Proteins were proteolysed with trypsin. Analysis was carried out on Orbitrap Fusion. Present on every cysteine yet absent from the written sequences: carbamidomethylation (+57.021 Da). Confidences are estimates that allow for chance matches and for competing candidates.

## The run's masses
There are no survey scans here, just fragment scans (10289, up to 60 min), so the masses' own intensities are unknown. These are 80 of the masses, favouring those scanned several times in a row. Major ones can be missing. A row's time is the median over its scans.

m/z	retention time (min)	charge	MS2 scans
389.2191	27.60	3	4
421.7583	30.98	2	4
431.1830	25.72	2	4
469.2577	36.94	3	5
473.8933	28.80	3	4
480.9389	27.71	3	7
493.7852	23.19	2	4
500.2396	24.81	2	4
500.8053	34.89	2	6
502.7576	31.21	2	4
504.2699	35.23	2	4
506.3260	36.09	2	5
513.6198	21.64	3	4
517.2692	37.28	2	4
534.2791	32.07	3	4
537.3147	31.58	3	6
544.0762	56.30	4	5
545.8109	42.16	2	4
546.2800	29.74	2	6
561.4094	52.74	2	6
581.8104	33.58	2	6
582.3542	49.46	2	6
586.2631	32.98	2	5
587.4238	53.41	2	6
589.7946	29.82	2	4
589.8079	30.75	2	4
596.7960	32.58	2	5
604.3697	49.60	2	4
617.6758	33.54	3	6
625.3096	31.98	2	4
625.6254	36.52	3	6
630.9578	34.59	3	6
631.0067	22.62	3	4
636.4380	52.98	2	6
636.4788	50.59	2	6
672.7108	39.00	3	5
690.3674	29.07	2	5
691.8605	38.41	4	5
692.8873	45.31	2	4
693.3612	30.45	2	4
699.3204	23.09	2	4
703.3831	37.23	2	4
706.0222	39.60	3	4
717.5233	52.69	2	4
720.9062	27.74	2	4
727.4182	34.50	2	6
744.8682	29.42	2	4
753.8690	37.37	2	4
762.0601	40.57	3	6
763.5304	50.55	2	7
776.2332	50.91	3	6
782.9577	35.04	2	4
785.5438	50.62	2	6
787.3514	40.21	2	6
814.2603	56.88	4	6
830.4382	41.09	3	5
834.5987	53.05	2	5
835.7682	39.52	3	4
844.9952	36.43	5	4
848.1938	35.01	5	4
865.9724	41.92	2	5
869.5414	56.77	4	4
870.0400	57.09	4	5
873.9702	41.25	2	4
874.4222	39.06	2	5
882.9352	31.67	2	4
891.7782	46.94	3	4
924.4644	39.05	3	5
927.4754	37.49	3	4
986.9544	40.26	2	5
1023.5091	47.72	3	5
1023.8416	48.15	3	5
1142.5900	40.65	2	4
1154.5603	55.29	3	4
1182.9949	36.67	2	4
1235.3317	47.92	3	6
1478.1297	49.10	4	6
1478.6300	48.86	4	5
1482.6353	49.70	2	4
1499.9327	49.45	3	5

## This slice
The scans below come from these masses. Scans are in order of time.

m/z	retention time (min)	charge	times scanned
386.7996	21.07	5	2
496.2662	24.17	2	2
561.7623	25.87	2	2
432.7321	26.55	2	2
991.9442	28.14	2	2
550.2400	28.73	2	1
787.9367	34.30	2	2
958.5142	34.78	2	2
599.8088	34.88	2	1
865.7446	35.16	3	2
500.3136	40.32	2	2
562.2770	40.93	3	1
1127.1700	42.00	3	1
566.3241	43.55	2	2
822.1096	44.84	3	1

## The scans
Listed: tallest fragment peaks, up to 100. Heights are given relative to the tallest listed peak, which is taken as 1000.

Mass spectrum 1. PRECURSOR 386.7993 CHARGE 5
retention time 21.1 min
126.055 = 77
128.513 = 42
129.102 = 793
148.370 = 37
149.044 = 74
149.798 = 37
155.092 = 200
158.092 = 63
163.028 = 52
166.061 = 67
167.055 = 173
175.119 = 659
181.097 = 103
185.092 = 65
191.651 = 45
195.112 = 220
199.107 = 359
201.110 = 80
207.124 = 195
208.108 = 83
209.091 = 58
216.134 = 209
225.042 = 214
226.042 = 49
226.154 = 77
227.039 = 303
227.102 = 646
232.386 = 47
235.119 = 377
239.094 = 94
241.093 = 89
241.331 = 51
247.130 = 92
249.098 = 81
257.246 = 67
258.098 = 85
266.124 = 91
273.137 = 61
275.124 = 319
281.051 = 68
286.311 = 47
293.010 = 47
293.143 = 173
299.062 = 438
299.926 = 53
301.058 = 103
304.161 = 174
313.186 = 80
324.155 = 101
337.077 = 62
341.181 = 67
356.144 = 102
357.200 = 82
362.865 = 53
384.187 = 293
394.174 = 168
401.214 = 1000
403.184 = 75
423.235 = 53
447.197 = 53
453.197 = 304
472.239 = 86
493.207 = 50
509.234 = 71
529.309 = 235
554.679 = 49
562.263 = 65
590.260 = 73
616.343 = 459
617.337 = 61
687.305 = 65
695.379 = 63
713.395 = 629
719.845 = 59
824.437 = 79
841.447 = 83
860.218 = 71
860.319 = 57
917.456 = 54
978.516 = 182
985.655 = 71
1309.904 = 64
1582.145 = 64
Top candidate: KPPEEPHHHQPSKPER
Match confidence: 0.99
Peaks accounted for: 158.092 y1-NH3, 175.119 y1, 201.110 y3^2, 226.154 b2, 304.161 y2, 313.186 int PSK, 324.155 int PPE, 356.144 int PEE, 357.200 y6^2, 384.187 y3-NH3, 401.214 y3, 403.184 int HHQ, 453.197 int PPEE, 493.207 int EEPH, 509.234 int PHHH, 529.309 y4, 590.260 int PEEPH, 616.343 y5, 687.305 int PPEEPH, 695.379 y6-H2O, 713.395 y6, 841.447 y7, 978.516 y8

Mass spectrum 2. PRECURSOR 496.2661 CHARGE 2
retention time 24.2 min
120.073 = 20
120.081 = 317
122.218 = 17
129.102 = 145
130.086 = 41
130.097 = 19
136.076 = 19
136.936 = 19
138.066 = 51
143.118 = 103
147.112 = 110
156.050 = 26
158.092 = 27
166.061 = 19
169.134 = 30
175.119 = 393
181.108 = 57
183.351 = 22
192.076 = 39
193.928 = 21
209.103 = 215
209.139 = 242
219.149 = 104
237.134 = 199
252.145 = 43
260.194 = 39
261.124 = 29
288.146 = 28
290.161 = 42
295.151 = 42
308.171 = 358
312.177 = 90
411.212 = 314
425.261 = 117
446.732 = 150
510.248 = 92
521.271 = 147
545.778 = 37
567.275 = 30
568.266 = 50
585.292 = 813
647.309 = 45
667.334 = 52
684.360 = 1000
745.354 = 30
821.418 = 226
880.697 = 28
Top candidate: VAHVCLHR
Match confidence: 0.99
Peaks accounted for: 143.118 a2, 158.092 y1-NH3, 175.119 y1, 181.108 int AH-CO, 209.103 int AH, 209.139 int HV-CO, 237.134 int HV, 290.161 b3-H2O, 295.151 y2-NH3, 308.171 b3, 312.177 y2, 411.212 y6^2, 425.261 y3, 446.732 y7^2, 510.248 int HVCL, 567.275 b5, 568.266 y4-NH3, 585.292 y4, 667.334 y5-NH3, 684.360 y5, 821.418 y6

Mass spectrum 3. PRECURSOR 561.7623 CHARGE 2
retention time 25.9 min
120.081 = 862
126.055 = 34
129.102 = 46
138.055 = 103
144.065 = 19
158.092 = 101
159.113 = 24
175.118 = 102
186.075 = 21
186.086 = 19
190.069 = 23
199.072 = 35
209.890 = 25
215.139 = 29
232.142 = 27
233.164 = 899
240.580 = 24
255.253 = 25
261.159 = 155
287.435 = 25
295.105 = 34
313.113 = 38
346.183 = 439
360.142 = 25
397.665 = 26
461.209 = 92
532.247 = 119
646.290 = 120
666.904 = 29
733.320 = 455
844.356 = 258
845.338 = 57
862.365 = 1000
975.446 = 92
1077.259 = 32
Top candidate: FIESNADNGR
Match confidence: 0.99
Peaks accounted for: 120.081 imm(F), 158.092 y1-NH3, 175.118 y1, 186.086 int NA, 232.142 y2, 233.164 a2, 261.159 b2, 346.183 y3, 461.209 y4, 532.247 y5, 646.290 y6, 733.320 y7, 844.356 y8-H2O, 845.338 y8-NH3, 862.365 y8, 975.446 y9

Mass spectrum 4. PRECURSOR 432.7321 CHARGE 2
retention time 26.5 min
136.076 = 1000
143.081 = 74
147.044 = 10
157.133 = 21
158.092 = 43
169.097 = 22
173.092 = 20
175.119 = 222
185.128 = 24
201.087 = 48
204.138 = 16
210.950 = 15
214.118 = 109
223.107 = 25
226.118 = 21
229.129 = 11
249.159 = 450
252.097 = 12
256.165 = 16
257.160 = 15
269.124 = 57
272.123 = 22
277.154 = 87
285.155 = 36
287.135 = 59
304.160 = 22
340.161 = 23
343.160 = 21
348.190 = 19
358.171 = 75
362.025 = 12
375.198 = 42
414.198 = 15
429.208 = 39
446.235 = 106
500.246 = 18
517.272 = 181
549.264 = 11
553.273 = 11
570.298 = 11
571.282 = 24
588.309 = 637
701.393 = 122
Top candidate: YLAAAAER
Match confidence: 0.99
Peaks accounted for: 136.076 imm(Y), 143.081 int AA, 157.133 int LA-CO, 158.092 y1-NH3, 173.092 int AE-CO, 175.119 y1, 185.128 int LA, 201.087 int AE, 214.118 int AAA, 249.159 a2, 256.165 int LAA, 272.123 int AAE, 277.154 b2, 285.155 int AAAA, 287.135 y2-NH3, 304.160 y2, 343.160 int AAAE, 348.190 b3, 358.171 y3-NH3, 375.198 y3, 429.208 y4-NH3, 446.235 y4, 500.246 y5-NH3, 517.272 y5, 570.298 y6-H2O, 571.282 y6-NH3, 588.309 y6, 701.393 y7

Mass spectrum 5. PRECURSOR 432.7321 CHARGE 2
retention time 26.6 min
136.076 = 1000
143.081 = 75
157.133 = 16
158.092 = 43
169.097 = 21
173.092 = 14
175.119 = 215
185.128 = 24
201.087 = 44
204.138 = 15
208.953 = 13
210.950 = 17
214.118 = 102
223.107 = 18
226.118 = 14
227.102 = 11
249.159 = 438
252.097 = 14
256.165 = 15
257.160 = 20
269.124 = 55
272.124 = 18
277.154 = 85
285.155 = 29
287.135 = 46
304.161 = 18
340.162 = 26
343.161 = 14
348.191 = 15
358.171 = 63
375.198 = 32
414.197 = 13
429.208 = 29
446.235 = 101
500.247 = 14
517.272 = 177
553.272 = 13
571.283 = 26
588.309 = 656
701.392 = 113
Same precursor as scan 4 and at about the same time. Shared peaks include that scan's b3, y1, y2, y3, y4, y5, y6 and y7.
Top candidate: YLAAAAER
Match confidence: 0.99
Peaks accounted for: 136.076 imm(Y), 143.081 int AA, 157.133 int LA-CO, 158.092 y1-NH3, 173.092 int AE-CO, 175.119 y1, 185.128 int LA, 201.087 int AE, 214.118 int AAA, 249.159 a2, 256.165 int LAA, 272.124 int AAE, 277.154 b2, 285.155 int AAAA, 287.135 y2-NH3, 304.161 y2, 343.161 int AAAE, 348.191 b3, 358.171 y3-NH3, 375.198 y3, 429.208 y4-NH3, 446.235 y4, 500.247 y5-NH3, 517.272 y5, 571.283 y6-NH3, 588.309 y6, 701.392 y7

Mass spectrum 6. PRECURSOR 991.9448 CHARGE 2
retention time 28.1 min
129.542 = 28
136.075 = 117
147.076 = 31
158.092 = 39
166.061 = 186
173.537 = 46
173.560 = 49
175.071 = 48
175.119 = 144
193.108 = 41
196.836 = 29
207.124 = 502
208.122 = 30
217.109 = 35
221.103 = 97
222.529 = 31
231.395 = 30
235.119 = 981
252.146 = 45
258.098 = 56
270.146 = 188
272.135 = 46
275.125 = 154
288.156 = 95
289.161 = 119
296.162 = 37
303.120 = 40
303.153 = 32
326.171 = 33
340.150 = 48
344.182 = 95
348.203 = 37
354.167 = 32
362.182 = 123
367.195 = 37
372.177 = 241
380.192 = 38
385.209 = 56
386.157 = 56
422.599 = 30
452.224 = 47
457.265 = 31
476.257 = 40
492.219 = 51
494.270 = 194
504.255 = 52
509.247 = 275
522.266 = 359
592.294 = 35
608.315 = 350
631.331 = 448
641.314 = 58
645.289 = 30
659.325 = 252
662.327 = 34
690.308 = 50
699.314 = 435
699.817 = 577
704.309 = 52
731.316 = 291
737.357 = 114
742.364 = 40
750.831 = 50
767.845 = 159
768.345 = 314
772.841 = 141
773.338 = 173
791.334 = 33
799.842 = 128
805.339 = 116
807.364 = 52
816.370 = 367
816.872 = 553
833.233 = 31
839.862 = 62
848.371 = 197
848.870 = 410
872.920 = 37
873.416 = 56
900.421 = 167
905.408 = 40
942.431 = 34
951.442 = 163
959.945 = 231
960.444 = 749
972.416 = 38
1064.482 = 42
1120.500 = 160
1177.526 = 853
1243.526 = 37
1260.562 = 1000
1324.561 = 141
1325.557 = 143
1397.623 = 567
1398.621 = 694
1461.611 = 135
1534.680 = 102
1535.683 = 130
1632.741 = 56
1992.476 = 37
Top candidate: SSLPHHM[+15.9949]GGYYEVGYGGR
Match confidence: 0.99
Peaks accounted for: 136.075 imm(Y), 147.076 a2, 158.092 y1-NH3, 175.071 b2, 175.119 y1, 270.146 b3-H2O, 272.135 y3-NH3, 288.156 b3, 289.161 y3, 348.203 int LPH, 367.195 b4-H2O, 372.177 int PHH, 385.209 b4, 452.224 y4, 492.219 y5-NH3, 494.270 a5, 504.255 b5-H2O, 509.247 y5, 522.266 b5, 608.315 y6, 631.331 a6, 641.314 b6-H2O, 659.325 b6, 699.314 y13-CH4SO^2, 699.817 y13-CH4SO^2 iso1, 731.316 y13^2, 737.357 y7, 742.364 b7-CH4SO, 767.845 y14-CH4SO^2, 791.334 y14-NH3^2, 799.842 y14^2, 816.370 y15-CH4SO^2, 816.872 y15-CH4SO^2 iso1, 839.862 y15-NH3^2, 848.371 y15^2, 900.421 y8, 959.945 p-CH4SO^2, 1120.500 y10, 1177.526 y11, 1260.562 y12-CH4SO, 1324.561 y12, 1325.557 y12 iso1, 1397.623 y13-CH4SO, 1398.621 y13-CH4SO iso1, 1461.611 y13, 1534.680 y14-CH4SO, 1535.683 y14-CH4SO iso1

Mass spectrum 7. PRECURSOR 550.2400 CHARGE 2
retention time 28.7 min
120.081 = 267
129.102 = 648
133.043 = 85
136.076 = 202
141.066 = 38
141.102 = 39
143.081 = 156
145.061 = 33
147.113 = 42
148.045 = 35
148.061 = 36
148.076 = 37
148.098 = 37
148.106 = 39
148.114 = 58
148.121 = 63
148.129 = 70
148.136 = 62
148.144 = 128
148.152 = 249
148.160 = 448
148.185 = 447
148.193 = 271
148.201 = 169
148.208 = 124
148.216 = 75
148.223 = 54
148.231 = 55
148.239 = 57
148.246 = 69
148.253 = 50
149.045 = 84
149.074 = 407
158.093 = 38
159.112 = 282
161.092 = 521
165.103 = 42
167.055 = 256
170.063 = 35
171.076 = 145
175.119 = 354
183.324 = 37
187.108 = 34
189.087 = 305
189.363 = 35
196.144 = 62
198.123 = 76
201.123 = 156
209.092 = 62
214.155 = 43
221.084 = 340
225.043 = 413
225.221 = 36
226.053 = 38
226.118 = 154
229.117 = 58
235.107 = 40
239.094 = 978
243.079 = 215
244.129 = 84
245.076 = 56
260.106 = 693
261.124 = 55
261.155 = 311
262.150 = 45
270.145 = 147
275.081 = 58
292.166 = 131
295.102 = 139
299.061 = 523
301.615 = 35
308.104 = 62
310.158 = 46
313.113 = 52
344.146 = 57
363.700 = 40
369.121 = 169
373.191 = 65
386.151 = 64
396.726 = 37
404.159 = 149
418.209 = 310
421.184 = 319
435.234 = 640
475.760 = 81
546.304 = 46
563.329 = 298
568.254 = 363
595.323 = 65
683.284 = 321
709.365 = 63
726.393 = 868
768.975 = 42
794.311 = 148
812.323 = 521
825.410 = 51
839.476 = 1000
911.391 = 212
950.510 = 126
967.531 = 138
Top candidate: TSVEDFCNK
Match confidence: 0.99
Peaks accounted for: 120.081 imm(F), 129.102 y1-H2O, 133.043 imm(C(cam)), 147.113 y1, 161.092 a2, 171.076 b2-H2O, 189.087 b2, 244.129 y2-NH3, 261.155 y2, 270.145 b3-H2O, 344.146 int VED, 404.159 y3-NH3, 421.184 y3, 568.254 y4, 683.284 y5, 794.311 y6-H2O, 812.323 y6, 911.391 y7

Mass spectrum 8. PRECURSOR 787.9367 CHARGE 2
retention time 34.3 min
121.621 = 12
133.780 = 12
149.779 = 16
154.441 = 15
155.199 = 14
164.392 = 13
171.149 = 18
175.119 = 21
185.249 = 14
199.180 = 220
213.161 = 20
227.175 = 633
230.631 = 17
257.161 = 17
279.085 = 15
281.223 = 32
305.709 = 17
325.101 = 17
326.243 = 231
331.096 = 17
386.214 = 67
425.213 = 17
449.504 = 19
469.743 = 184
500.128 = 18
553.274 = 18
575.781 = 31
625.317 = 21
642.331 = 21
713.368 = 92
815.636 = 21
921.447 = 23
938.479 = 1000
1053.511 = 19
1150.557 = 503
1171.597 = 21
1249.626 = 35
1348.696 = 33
Top candidate: LIVVPDPQAQQPNR
Match confidence: 0.99
Peaks accounted for: 175.119 y1, 199.180 a2, 213.161 int IV, 227.175 b2, 326.243 b3, 386.214 y3, 425.213 int PQAQ, 469.743 y8^2, 553.274 int PQAQQ, 575.781 y10^2, 625.317 y11^2, 642.331 y5, 713.368 y6, 921.447 y8-NH3, 938.479 y8, 1053.511 y9, 1150.557 y10, 1249.626 y11, 1348.696 y12

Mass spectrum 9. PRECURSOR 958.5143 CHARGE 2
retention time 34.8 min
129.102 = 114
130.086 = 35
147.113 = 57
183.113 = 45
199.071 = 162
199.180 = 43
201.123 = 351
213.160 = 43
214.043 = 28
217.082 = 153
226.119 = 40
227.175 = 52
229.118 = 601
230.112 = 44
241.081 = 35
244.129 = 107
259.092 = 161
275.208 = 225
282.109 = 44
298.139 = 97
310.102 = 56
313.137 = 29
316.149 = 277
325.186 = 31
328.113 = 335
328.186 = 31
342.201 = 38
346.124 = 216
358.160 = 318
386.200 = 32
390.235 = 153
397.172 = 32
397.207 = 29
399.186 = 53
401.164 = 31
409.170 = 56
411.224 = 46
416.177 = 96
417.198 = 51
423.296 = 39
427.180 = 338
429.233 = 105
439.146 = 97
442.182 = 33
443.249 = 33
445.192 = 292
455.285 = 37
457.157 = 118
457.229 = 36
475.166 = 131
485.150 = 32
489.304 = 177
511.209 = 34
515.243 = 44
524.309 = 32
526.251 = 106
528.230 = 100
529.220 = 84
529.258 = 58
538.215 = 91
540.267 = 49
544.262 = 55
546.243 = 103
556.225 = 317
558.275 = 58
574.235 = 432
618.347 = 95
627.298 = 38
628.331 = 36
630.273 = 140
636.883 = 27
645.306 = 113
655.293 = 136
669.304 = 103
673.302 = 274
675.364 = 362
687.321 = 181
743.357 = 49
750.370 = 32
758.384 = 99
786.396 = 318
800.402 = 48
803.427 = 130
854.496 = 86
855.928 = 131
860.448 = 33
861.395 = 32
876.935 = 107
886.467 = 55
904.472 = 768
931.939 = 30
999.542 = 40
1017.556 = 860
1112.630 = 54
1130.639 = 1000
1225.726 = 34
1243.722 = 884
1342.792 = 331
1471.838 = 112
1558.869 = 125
Top candidate: VEESEVIIITQGEVDKK
Match confidence: 0.99
Peaks accounted for: 129.102 y1-H2O, 130.086 y1-NH3, 147.113 y1, 199.071 int ES-H2O, 199.180 int II-CO, 201.123 a2, 213.160 int VI, 217.082 int ES, 227.175 int II, 229.118 b2, 230.112 int TQ, 241.081 int EE-H2O, 244.129 int DK, 259.092 int EE, 275.208 y2, 298.139 int SEV-H2O, 316.149 int SEV, 328.113 int EES-H2O, 342.201 int EVI, 346.124 int EES, 358.160 b3, 390.235 y3, 401.164 int GEVD, 416.177 int TQGE, 417.198 a4, 427.180 b4-H2O, 429.233 int SEVI, 445.192 b4, 455.285 int EVII, 475.166 int EESE, 489.304 y4, 546.243 a5, 556.225 b5-H2O, 574.235 b5, 618.347 y5, 645.306 a6, 655.293 b6-H2O, 673.302 b6, 675.364 y6, 803.427 y7, 886.467 y8-H2O, 904.472 y8, 999.542 y9-H2O, 1017.556 y9, 1112.630 y10-H2O, 1130.639 y10, 1243.722 y11, 1342.792 y12, 1471.838 y13, 1558.869 y14

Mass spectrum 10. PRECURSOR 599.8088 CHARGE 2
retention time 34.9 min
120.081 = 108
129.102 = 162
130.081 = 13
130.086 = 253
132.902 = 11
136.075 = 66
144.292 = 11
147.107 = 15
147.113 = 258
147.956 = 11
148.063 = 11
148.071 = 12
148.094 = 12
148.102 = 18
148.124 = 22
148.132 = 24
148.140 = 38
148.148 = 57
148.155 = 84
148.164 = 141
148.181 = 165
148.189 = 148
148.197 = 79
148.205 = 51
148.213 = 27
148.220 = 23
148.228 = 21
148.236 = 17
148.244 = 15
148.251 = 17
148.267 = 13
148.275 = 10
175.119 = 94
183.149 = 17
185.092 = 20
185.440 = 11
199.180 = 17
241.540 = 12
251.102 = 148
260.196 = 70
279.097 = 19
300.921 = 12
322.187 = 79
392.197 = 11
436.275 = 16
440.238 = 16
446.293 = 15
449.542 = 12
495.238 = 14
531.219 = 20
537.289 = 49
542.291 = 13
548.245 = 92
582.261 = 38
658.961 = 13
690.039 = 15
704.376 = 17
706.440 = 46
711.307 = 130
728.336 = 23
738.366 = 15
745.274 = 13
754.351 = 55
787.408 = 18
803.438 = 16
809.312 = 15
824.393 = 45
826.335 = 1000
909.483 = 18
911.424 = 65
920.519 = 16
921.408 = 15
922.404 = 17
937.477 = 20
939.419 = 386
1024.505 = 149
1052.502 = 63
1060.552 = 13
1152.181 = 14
Top candidate: DYFREDLIK
Match confidence: 0.99
Peaks accounted for: 120.081 imm(F), 129.102 y1-H2O, 130.086 y1-NH3, 136.075 imm(Y), 147.113 y1, 251.102 a2, 260.196 y2, 279.097 b2, 542.291 y8^2, 548.245 int FRED, 582.261 b4, 711.307 b5, 809.312 b6-NH3, 826.335 b6, 911.424 a7, 920.519 y7, 921.408 b7-H2O, 922.404 b7-H2O iso1, 939.419 b7, 1024.505 a8, 1052.502 b8

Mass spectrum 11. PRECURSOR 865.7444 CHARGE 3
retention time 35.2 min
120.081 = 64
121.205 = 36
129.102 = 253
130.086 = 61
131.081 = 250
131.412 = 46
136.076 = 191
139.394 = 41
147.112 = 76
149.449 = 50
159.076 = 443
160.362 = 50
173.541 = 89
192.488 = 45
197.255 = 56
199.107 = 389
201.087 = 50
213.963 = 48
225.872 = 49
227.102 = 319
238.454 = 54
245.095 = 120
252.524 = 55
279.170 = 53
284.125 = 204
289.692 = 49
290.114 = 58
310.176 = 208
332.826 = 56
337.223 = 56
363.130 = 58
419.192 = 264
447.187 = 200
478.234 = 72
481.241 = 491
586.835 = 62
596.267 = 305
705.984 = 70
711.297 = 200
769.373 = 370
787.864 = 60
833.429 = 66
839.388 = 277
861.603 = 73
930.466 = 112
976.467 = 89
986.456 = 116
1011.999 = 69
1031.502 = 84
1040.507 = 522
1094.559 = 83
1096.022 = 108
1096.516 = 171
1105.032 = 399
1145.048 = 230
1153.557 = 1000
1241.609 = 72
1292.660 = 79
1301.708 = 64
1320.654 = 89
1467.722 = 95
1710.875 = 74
Top candidate: SAMPEGYVQERTIFFKDDGNYK
Match confidence: 0.99
Peaks accounted for: 120.081 imm(F), 129.102 y1-H2O, 130.086 y1-NH3, 131.081 a2, 136.076 imm(Y), 147.112 y1, 159.076 b2, 199.107 int PE-CO, 227.102 int PE, 284.125 int PEG, 290.114 b3, 310.176 y2, 447.187 int PEGY, 481.241 y4, 596.267 y5, 711.297 y6, 769.373 y19^3, 839.388 y7, 930.466 y15^2, 986.456 y8, 1011.999 y16^2, 1031.502 y17-H2O^2, 1040.507 y17^2, 1096.022 y18-H2O^2, 1096.516 y18-NH3^2, 1105.032 y18^2, 1145.048 y19-NH3^2, 1153.557 y19^2

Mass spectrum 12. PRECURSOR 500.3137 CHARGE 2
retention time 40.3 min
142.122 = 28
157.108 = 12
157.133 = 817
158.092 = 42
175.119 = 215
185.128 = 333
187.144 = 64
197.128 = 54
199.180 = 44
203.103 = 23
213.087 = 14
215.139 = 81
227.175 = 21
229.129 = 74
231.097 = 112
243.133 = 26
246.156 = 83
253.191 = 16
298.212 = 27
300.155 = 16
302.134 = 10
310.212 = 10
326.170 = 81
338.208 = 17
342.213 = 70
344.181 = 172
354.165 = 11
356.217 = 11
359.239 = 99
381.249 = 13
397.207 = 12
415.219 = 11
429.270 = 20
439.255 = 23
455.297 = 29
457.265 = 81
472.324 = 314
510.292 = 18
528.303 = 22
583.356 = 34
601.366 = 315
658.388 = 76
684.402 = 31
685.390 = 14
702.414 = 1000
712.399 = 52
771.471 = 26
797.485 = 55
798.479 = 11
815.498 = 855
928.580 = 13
Top candidate: AIITELLAR
Match confidence: 0.99
Peaks accounted for: 157.108 y1-H2O, 157.133 a2, 158.092 y1-NH3, 175.119 y1, 185.128 b2, 187.144 int IT-CO, 197.128 int IT-H2O, 199.180 int II-CO, 203.103 int TE-CO, 213.087 int TE-H2O, 215.139 int IT, 227.175 int II, 229.129 y2-NH3, 231.097 int TE, 243.133 int EL, 246.156 y2, 298.212 b3, 326.170 int ITE-H2O, 338.208 int ELL-H2O, 342.213 y3-NH3, 344.181 int ITE, 356.217 int ELL, 359.239 y3, 381.249 b4-H2O, 455.297 y4-NH3, 457.265 int IITE, 472.324 y4, 510.292 b5-H2O, 528.303 b5, 583.356 y5-H2O, 601.366 y5, 684.402 y6-H2O, 685.390 y6-NH3, 702.414 y6, 797.485 y7-H2O, 798.479 y7-NH3, 815.498 y7, 928.580 y8

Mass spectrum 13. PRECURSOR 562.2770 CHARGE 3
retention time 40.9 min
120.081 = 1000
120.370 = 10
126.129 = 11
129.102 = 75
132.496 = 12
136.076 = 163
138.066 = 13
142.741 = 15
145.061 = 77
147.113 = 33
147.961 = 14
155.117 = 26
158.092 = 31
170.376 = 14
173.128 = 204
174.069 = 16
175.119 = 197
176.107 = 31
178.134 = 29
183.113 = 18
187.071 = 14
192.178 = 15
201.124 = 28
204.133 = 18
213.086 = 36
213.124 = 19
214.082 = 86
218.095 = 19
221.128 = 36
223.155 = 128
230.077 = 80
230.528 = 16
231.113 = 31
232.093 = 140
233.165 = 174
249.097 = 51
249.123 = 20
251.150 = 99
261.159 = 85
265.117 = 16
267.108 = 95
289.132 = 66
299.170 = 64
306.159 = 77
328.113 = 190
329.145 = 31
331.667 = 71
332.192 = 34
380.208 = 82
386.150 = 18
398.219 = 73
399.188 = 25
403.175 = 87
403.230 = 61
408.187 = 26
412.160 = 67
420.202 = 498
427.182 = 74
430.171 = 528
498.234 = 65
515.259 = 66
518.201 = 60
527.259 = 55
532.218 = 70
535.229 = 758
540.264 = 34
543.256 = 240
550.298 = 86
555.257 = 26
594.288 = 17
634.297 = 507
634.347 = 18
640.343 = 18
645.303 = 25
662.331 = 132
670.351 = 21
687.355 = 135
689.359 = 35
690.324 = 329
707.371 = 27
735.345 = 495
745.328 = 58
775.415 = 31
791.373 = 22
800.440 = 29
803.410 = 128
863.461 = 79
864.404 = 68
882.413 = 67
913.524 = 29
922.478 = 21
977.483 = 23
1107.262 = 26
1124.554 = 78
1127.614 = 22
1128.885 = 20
Top candidate: YEHIFLFTVDNMR
Match confidence: 0.99
Peaks accounted for: 120.081 imm(F), 136.076 imm(Y), 158.092 y1-NH3, 173.128 int TV-CO, 175.119 y1, 183.113 int TV-H2O, 201.124 int TV, 221.128 int FT-CO, 223.155 int HI-CO, 230.077 int DN, 231.113 int FT-H2O, 233.165 int IF-CO, 249.097 int EH-H2O, 249.123 int FT, 251.150 int HI, 261.159 int IF, 265.117 a2, 267.108 int EH, 289.132 y2-NH3, 306.159 y2, 329.145 int VDN, 398.219 int HIF, 403.175 y3-NH3, 412.160 b3-H2O, 420.202 y3, 430.171 b3, 515.259 a4, 518.201 y4-NH3, 527.259 int EHIF, 535.229 y4, 543.256 b4, 634.297 y5, 662.331 a5, 690.324 b5, 735.345 y6, 775.415 a6, 803.410 b6, 864.404 y7-H2O, 882.413 y7, 977.483 y8-H2O, 1124.554 y9-H2O

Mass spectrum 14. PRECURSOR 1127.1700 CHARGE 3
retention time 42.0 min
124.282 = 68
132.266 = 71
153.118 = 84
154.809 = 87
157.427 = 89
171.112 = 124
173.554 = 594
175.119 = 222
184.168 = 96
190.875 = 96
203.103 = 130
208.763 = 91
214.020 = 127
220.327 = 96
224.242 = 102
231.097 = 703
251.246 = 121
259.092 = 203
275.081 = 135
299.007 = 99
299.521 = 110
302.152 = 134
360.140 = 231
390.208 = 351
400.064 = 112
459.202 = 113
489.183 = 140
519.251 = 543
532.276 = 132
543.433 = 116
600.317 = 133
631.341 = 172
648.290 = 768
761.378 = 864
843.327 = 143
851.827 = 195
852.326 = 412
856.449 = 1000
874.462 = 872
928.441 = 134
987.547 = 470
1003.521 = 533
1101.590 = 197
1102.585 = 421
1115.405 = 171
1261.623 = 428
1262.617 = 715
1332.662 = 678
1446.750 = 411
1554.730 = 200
Top candidate: TEEEVCSALHDSDNDM[+15.9949]VVACNLLLEESQR
Match confidence: 0.90
Peaks accounted for: 171.112 int VA, 175.119 y1, 203.103 a2, 231.097 b2, 259.092 int EE, 275.081 int CN, 360.140 b3, 390.208 y3, 459.202 int ACNL, 489.183 b4, 519.251 y4, 648.290 y5, 761.378 y6, 851.827 b15^2, 856.449 y7-H2O, 874.462 y7, 987.547 y8, 1101.590 y9, 1261.623 y10, 1332.662 y11

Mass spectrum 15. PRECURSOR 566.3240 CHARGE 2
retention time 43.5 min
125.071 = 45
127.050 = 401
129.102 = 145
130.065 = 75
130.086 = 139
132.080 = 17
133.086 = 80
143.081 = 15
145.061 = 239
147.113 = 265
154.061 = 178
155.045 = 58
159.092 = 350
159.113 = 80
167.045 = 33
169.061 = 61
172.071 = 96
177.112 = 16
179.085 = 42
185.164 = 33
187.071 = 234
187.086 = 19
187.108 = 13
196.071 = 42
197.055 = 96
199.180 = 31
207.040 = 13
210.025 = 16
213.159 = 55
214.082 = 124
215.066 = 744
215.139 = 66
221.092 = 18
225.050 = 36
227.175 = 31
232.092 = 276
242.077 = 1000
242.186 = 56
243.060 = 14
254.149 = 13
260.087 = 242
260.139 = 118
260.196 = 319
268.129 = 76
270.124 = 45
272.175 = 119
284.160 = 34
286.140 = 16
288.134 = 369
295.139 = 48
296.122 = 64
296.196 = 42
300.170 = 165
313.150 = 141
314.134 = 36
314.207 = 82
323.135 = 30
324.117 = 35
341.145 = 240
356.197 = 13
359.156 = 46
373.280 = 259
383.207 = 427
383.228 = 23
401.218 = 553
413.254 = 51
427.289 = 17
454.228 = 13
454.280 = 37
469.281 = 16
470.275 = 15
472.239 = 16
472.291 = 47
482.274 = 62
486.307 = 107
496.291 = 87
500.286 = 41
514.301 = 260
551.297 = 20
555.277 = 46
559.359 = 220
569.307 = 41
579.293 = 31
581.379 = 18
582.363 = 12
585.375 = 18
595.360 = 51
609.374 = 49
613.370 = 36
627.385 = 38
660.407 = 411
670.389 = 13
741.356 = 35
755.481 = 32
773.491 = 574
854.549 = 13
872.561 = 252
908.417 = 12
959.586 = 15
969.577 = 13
Top candidate: WLICWLLK
Match confidence: 0.85
Peaks accounted for: 129.102 y1-H2O, 130.086 y1-NH3, 147.113 y1, 159.092 imm(W), 242.186 y2-H2O, 260.196 y2, 272.175 a2, 300.170 b2, 373.280 y3, 413.254 b3, 555.277 b4-H2O, 559.359 y4, 741.356 b5-H2O

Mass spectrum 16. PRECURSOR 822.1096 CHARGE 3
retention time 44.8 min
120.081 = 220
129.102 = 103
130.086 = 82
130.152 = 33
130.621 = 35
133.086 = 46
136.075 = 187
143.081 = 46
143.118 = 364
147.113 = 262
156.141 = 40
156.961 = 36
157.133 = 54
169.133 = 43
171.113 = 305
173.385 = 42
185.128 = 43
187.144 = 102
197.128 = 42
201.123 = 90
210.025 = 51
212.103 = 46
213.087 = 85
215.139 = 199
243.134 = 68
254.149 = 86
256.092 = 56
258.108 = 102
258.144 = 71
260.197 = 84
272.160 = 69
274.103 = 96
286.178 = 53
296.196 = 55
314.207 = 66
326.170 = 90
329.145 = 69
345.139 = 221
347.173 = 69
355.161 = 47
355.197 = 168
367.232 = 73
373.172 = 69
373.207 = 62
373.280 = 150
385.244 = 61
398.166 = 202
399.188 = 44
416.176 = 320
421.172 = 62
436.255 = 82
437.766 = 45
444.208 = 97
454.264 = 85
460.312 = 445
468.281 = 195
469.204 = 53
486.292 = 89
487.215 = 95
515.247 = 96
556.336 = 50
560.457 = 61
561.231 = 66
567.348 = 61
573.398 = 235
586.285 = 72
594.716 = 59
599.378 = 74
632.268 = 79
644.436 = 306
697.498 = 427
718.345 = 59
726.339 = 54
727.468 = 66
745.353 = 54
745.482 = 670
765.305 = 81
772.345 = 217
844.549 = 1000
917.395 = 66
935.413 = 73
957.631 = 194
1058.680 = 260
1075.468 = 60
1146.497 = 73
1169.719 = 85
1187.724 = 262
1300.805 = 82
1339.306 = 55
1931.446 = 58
Top candidate: AVSDAAAGEYASAIETLVTAISLIK
Match confidence: 0.99
Peaks accounted for: 129.102 y1-H2O, 130.086 y1-NH3, 136.075 imm(Y), 143.081 int AA, 143.118 a2, 147.113 y1, 157.133 int AI-CO, 171.113 b2, 185.128 int AI, 187.144 y3^2, 197.128 int TL-H2O, 201.123 int VT, 215.139 int TL, 243.134 int IE, 254.149 int SAI-H2O, 256.092 int SDA-H2O, 258.108 int DAA, 258.144 b3, 260.197 y2, 272.160 int SAI, 274.103 int SDA, 286.178 int TAI, 314.207 y6-NH3^2, 329.145 int DAAA, 345.139 int SDAA, 355.161 b4-H2O, 373.172 b4, 373.207 int TAIS, 373.280 y3, 385.244 int LVTA, 421.172 int AGEY, 444.208 b5, 460.312 y4, 515.247 b6, 573.398 y5, 586.285 b7, 644.436 y6, 727.468 y7-H2O, 745.482 y7, 772.345 b9, 844.549 y8, 917.395 b10-H2O, 935.413 b10, 957.631 y9, 1058.680 y10, 1075.468 b12-H2O, 1146.497 b13-H2O, 1169.719 y11-H2O, 1187.724 y11, 1300.805 y12

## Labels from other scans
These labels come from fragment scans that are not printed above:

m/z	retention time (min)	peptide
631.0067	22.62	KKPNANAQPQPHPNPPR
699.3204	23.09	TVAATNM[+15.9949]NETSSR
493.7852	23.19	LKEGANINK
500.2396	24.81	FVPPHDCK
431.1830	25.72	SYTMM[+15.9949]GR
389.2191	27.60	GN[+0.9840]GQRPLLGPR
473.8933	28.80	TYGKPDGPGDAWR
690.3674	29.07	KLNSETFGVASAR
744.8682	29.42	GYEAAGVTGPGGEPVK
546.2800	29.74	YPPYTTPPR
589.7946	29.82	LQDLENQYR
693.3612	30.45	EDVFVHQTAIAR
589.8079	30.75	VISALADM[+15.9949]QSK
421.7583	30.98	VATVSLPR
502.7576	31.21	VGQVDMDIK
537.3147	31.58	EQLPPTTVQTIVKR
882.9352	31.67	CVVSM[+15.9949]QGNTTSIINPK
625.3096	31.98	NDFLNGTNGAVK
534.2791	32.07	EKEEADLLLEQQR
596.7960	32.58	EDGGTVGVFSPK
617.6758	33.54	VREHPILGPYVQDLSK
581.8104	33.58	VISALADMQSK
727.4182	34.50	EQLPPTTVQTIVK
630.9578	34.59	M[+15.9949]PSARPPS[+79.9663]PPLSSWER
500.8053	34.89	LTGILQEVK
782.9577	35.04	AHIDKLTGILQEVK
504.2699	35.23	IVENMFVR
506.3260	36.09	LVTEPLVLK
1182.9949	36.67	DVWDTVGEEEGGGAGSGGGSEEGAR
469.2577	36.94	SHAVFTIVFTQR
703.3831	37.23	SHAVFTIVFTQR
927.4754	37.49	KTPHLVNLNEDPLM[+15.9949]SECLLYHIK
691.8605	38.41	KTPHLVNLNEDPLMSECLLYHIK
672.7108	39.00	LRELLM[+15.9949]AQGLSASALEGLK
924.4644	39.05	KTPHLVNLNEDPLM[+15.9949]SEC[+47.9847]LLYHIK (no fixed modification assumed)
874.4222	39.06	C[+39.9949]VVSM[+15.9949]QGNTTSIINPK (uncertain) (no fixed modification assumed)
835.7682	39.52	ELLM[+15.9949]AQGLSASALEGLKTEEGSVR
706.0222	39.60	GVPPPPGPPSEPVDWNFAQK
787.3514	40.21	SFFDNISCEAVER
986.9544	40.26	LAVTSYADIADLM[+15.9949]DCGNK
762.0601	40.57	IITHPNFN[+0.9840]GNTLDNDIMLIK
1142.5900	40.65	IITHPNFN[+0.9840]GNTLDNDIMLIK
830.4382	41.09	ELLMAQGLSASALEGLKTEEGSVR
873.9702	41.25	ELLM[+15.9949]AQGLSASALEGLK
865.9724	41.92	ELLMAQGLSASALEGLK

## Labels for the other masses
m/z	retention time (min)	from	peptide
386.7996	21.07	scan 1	KPPEEPHHHQPSKPER
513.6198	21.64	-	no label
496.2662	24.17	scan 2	VAHVCLHR
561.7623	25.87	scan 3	FIESNADNGR
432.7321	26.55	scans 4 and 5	YLAAAAER
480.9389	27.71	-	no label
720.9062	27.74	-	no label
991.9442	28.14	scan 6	SSLPHHM[+15.9949]GGYYEVGYGGR
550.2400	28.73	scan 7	TSVEDFCNK
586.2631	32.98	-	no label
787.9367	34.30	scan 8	LIVVPDPQAQQPNR
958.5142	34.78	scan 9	VEESEVIIITQGEVDKK
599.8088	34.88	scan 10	DYFREDLIK
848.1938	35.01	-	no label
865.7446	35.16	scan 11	SAMPEGYVQERTIFFKDDGNYK
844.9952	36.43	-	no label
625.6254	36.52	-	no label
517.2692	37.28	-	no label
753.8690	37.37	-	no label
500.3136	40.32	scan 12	AIITELLAR
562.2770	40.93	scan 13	YEHIFLFTVDNMR
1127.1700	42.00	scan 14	TEEEVCSALHDSDNDM[+15.9949]VVACNLLLEESQR
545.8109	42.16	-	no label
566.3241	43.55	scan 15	WLICWLLK
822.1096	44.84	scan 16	AVSDAAAGEYASAIETLVTAISLIK
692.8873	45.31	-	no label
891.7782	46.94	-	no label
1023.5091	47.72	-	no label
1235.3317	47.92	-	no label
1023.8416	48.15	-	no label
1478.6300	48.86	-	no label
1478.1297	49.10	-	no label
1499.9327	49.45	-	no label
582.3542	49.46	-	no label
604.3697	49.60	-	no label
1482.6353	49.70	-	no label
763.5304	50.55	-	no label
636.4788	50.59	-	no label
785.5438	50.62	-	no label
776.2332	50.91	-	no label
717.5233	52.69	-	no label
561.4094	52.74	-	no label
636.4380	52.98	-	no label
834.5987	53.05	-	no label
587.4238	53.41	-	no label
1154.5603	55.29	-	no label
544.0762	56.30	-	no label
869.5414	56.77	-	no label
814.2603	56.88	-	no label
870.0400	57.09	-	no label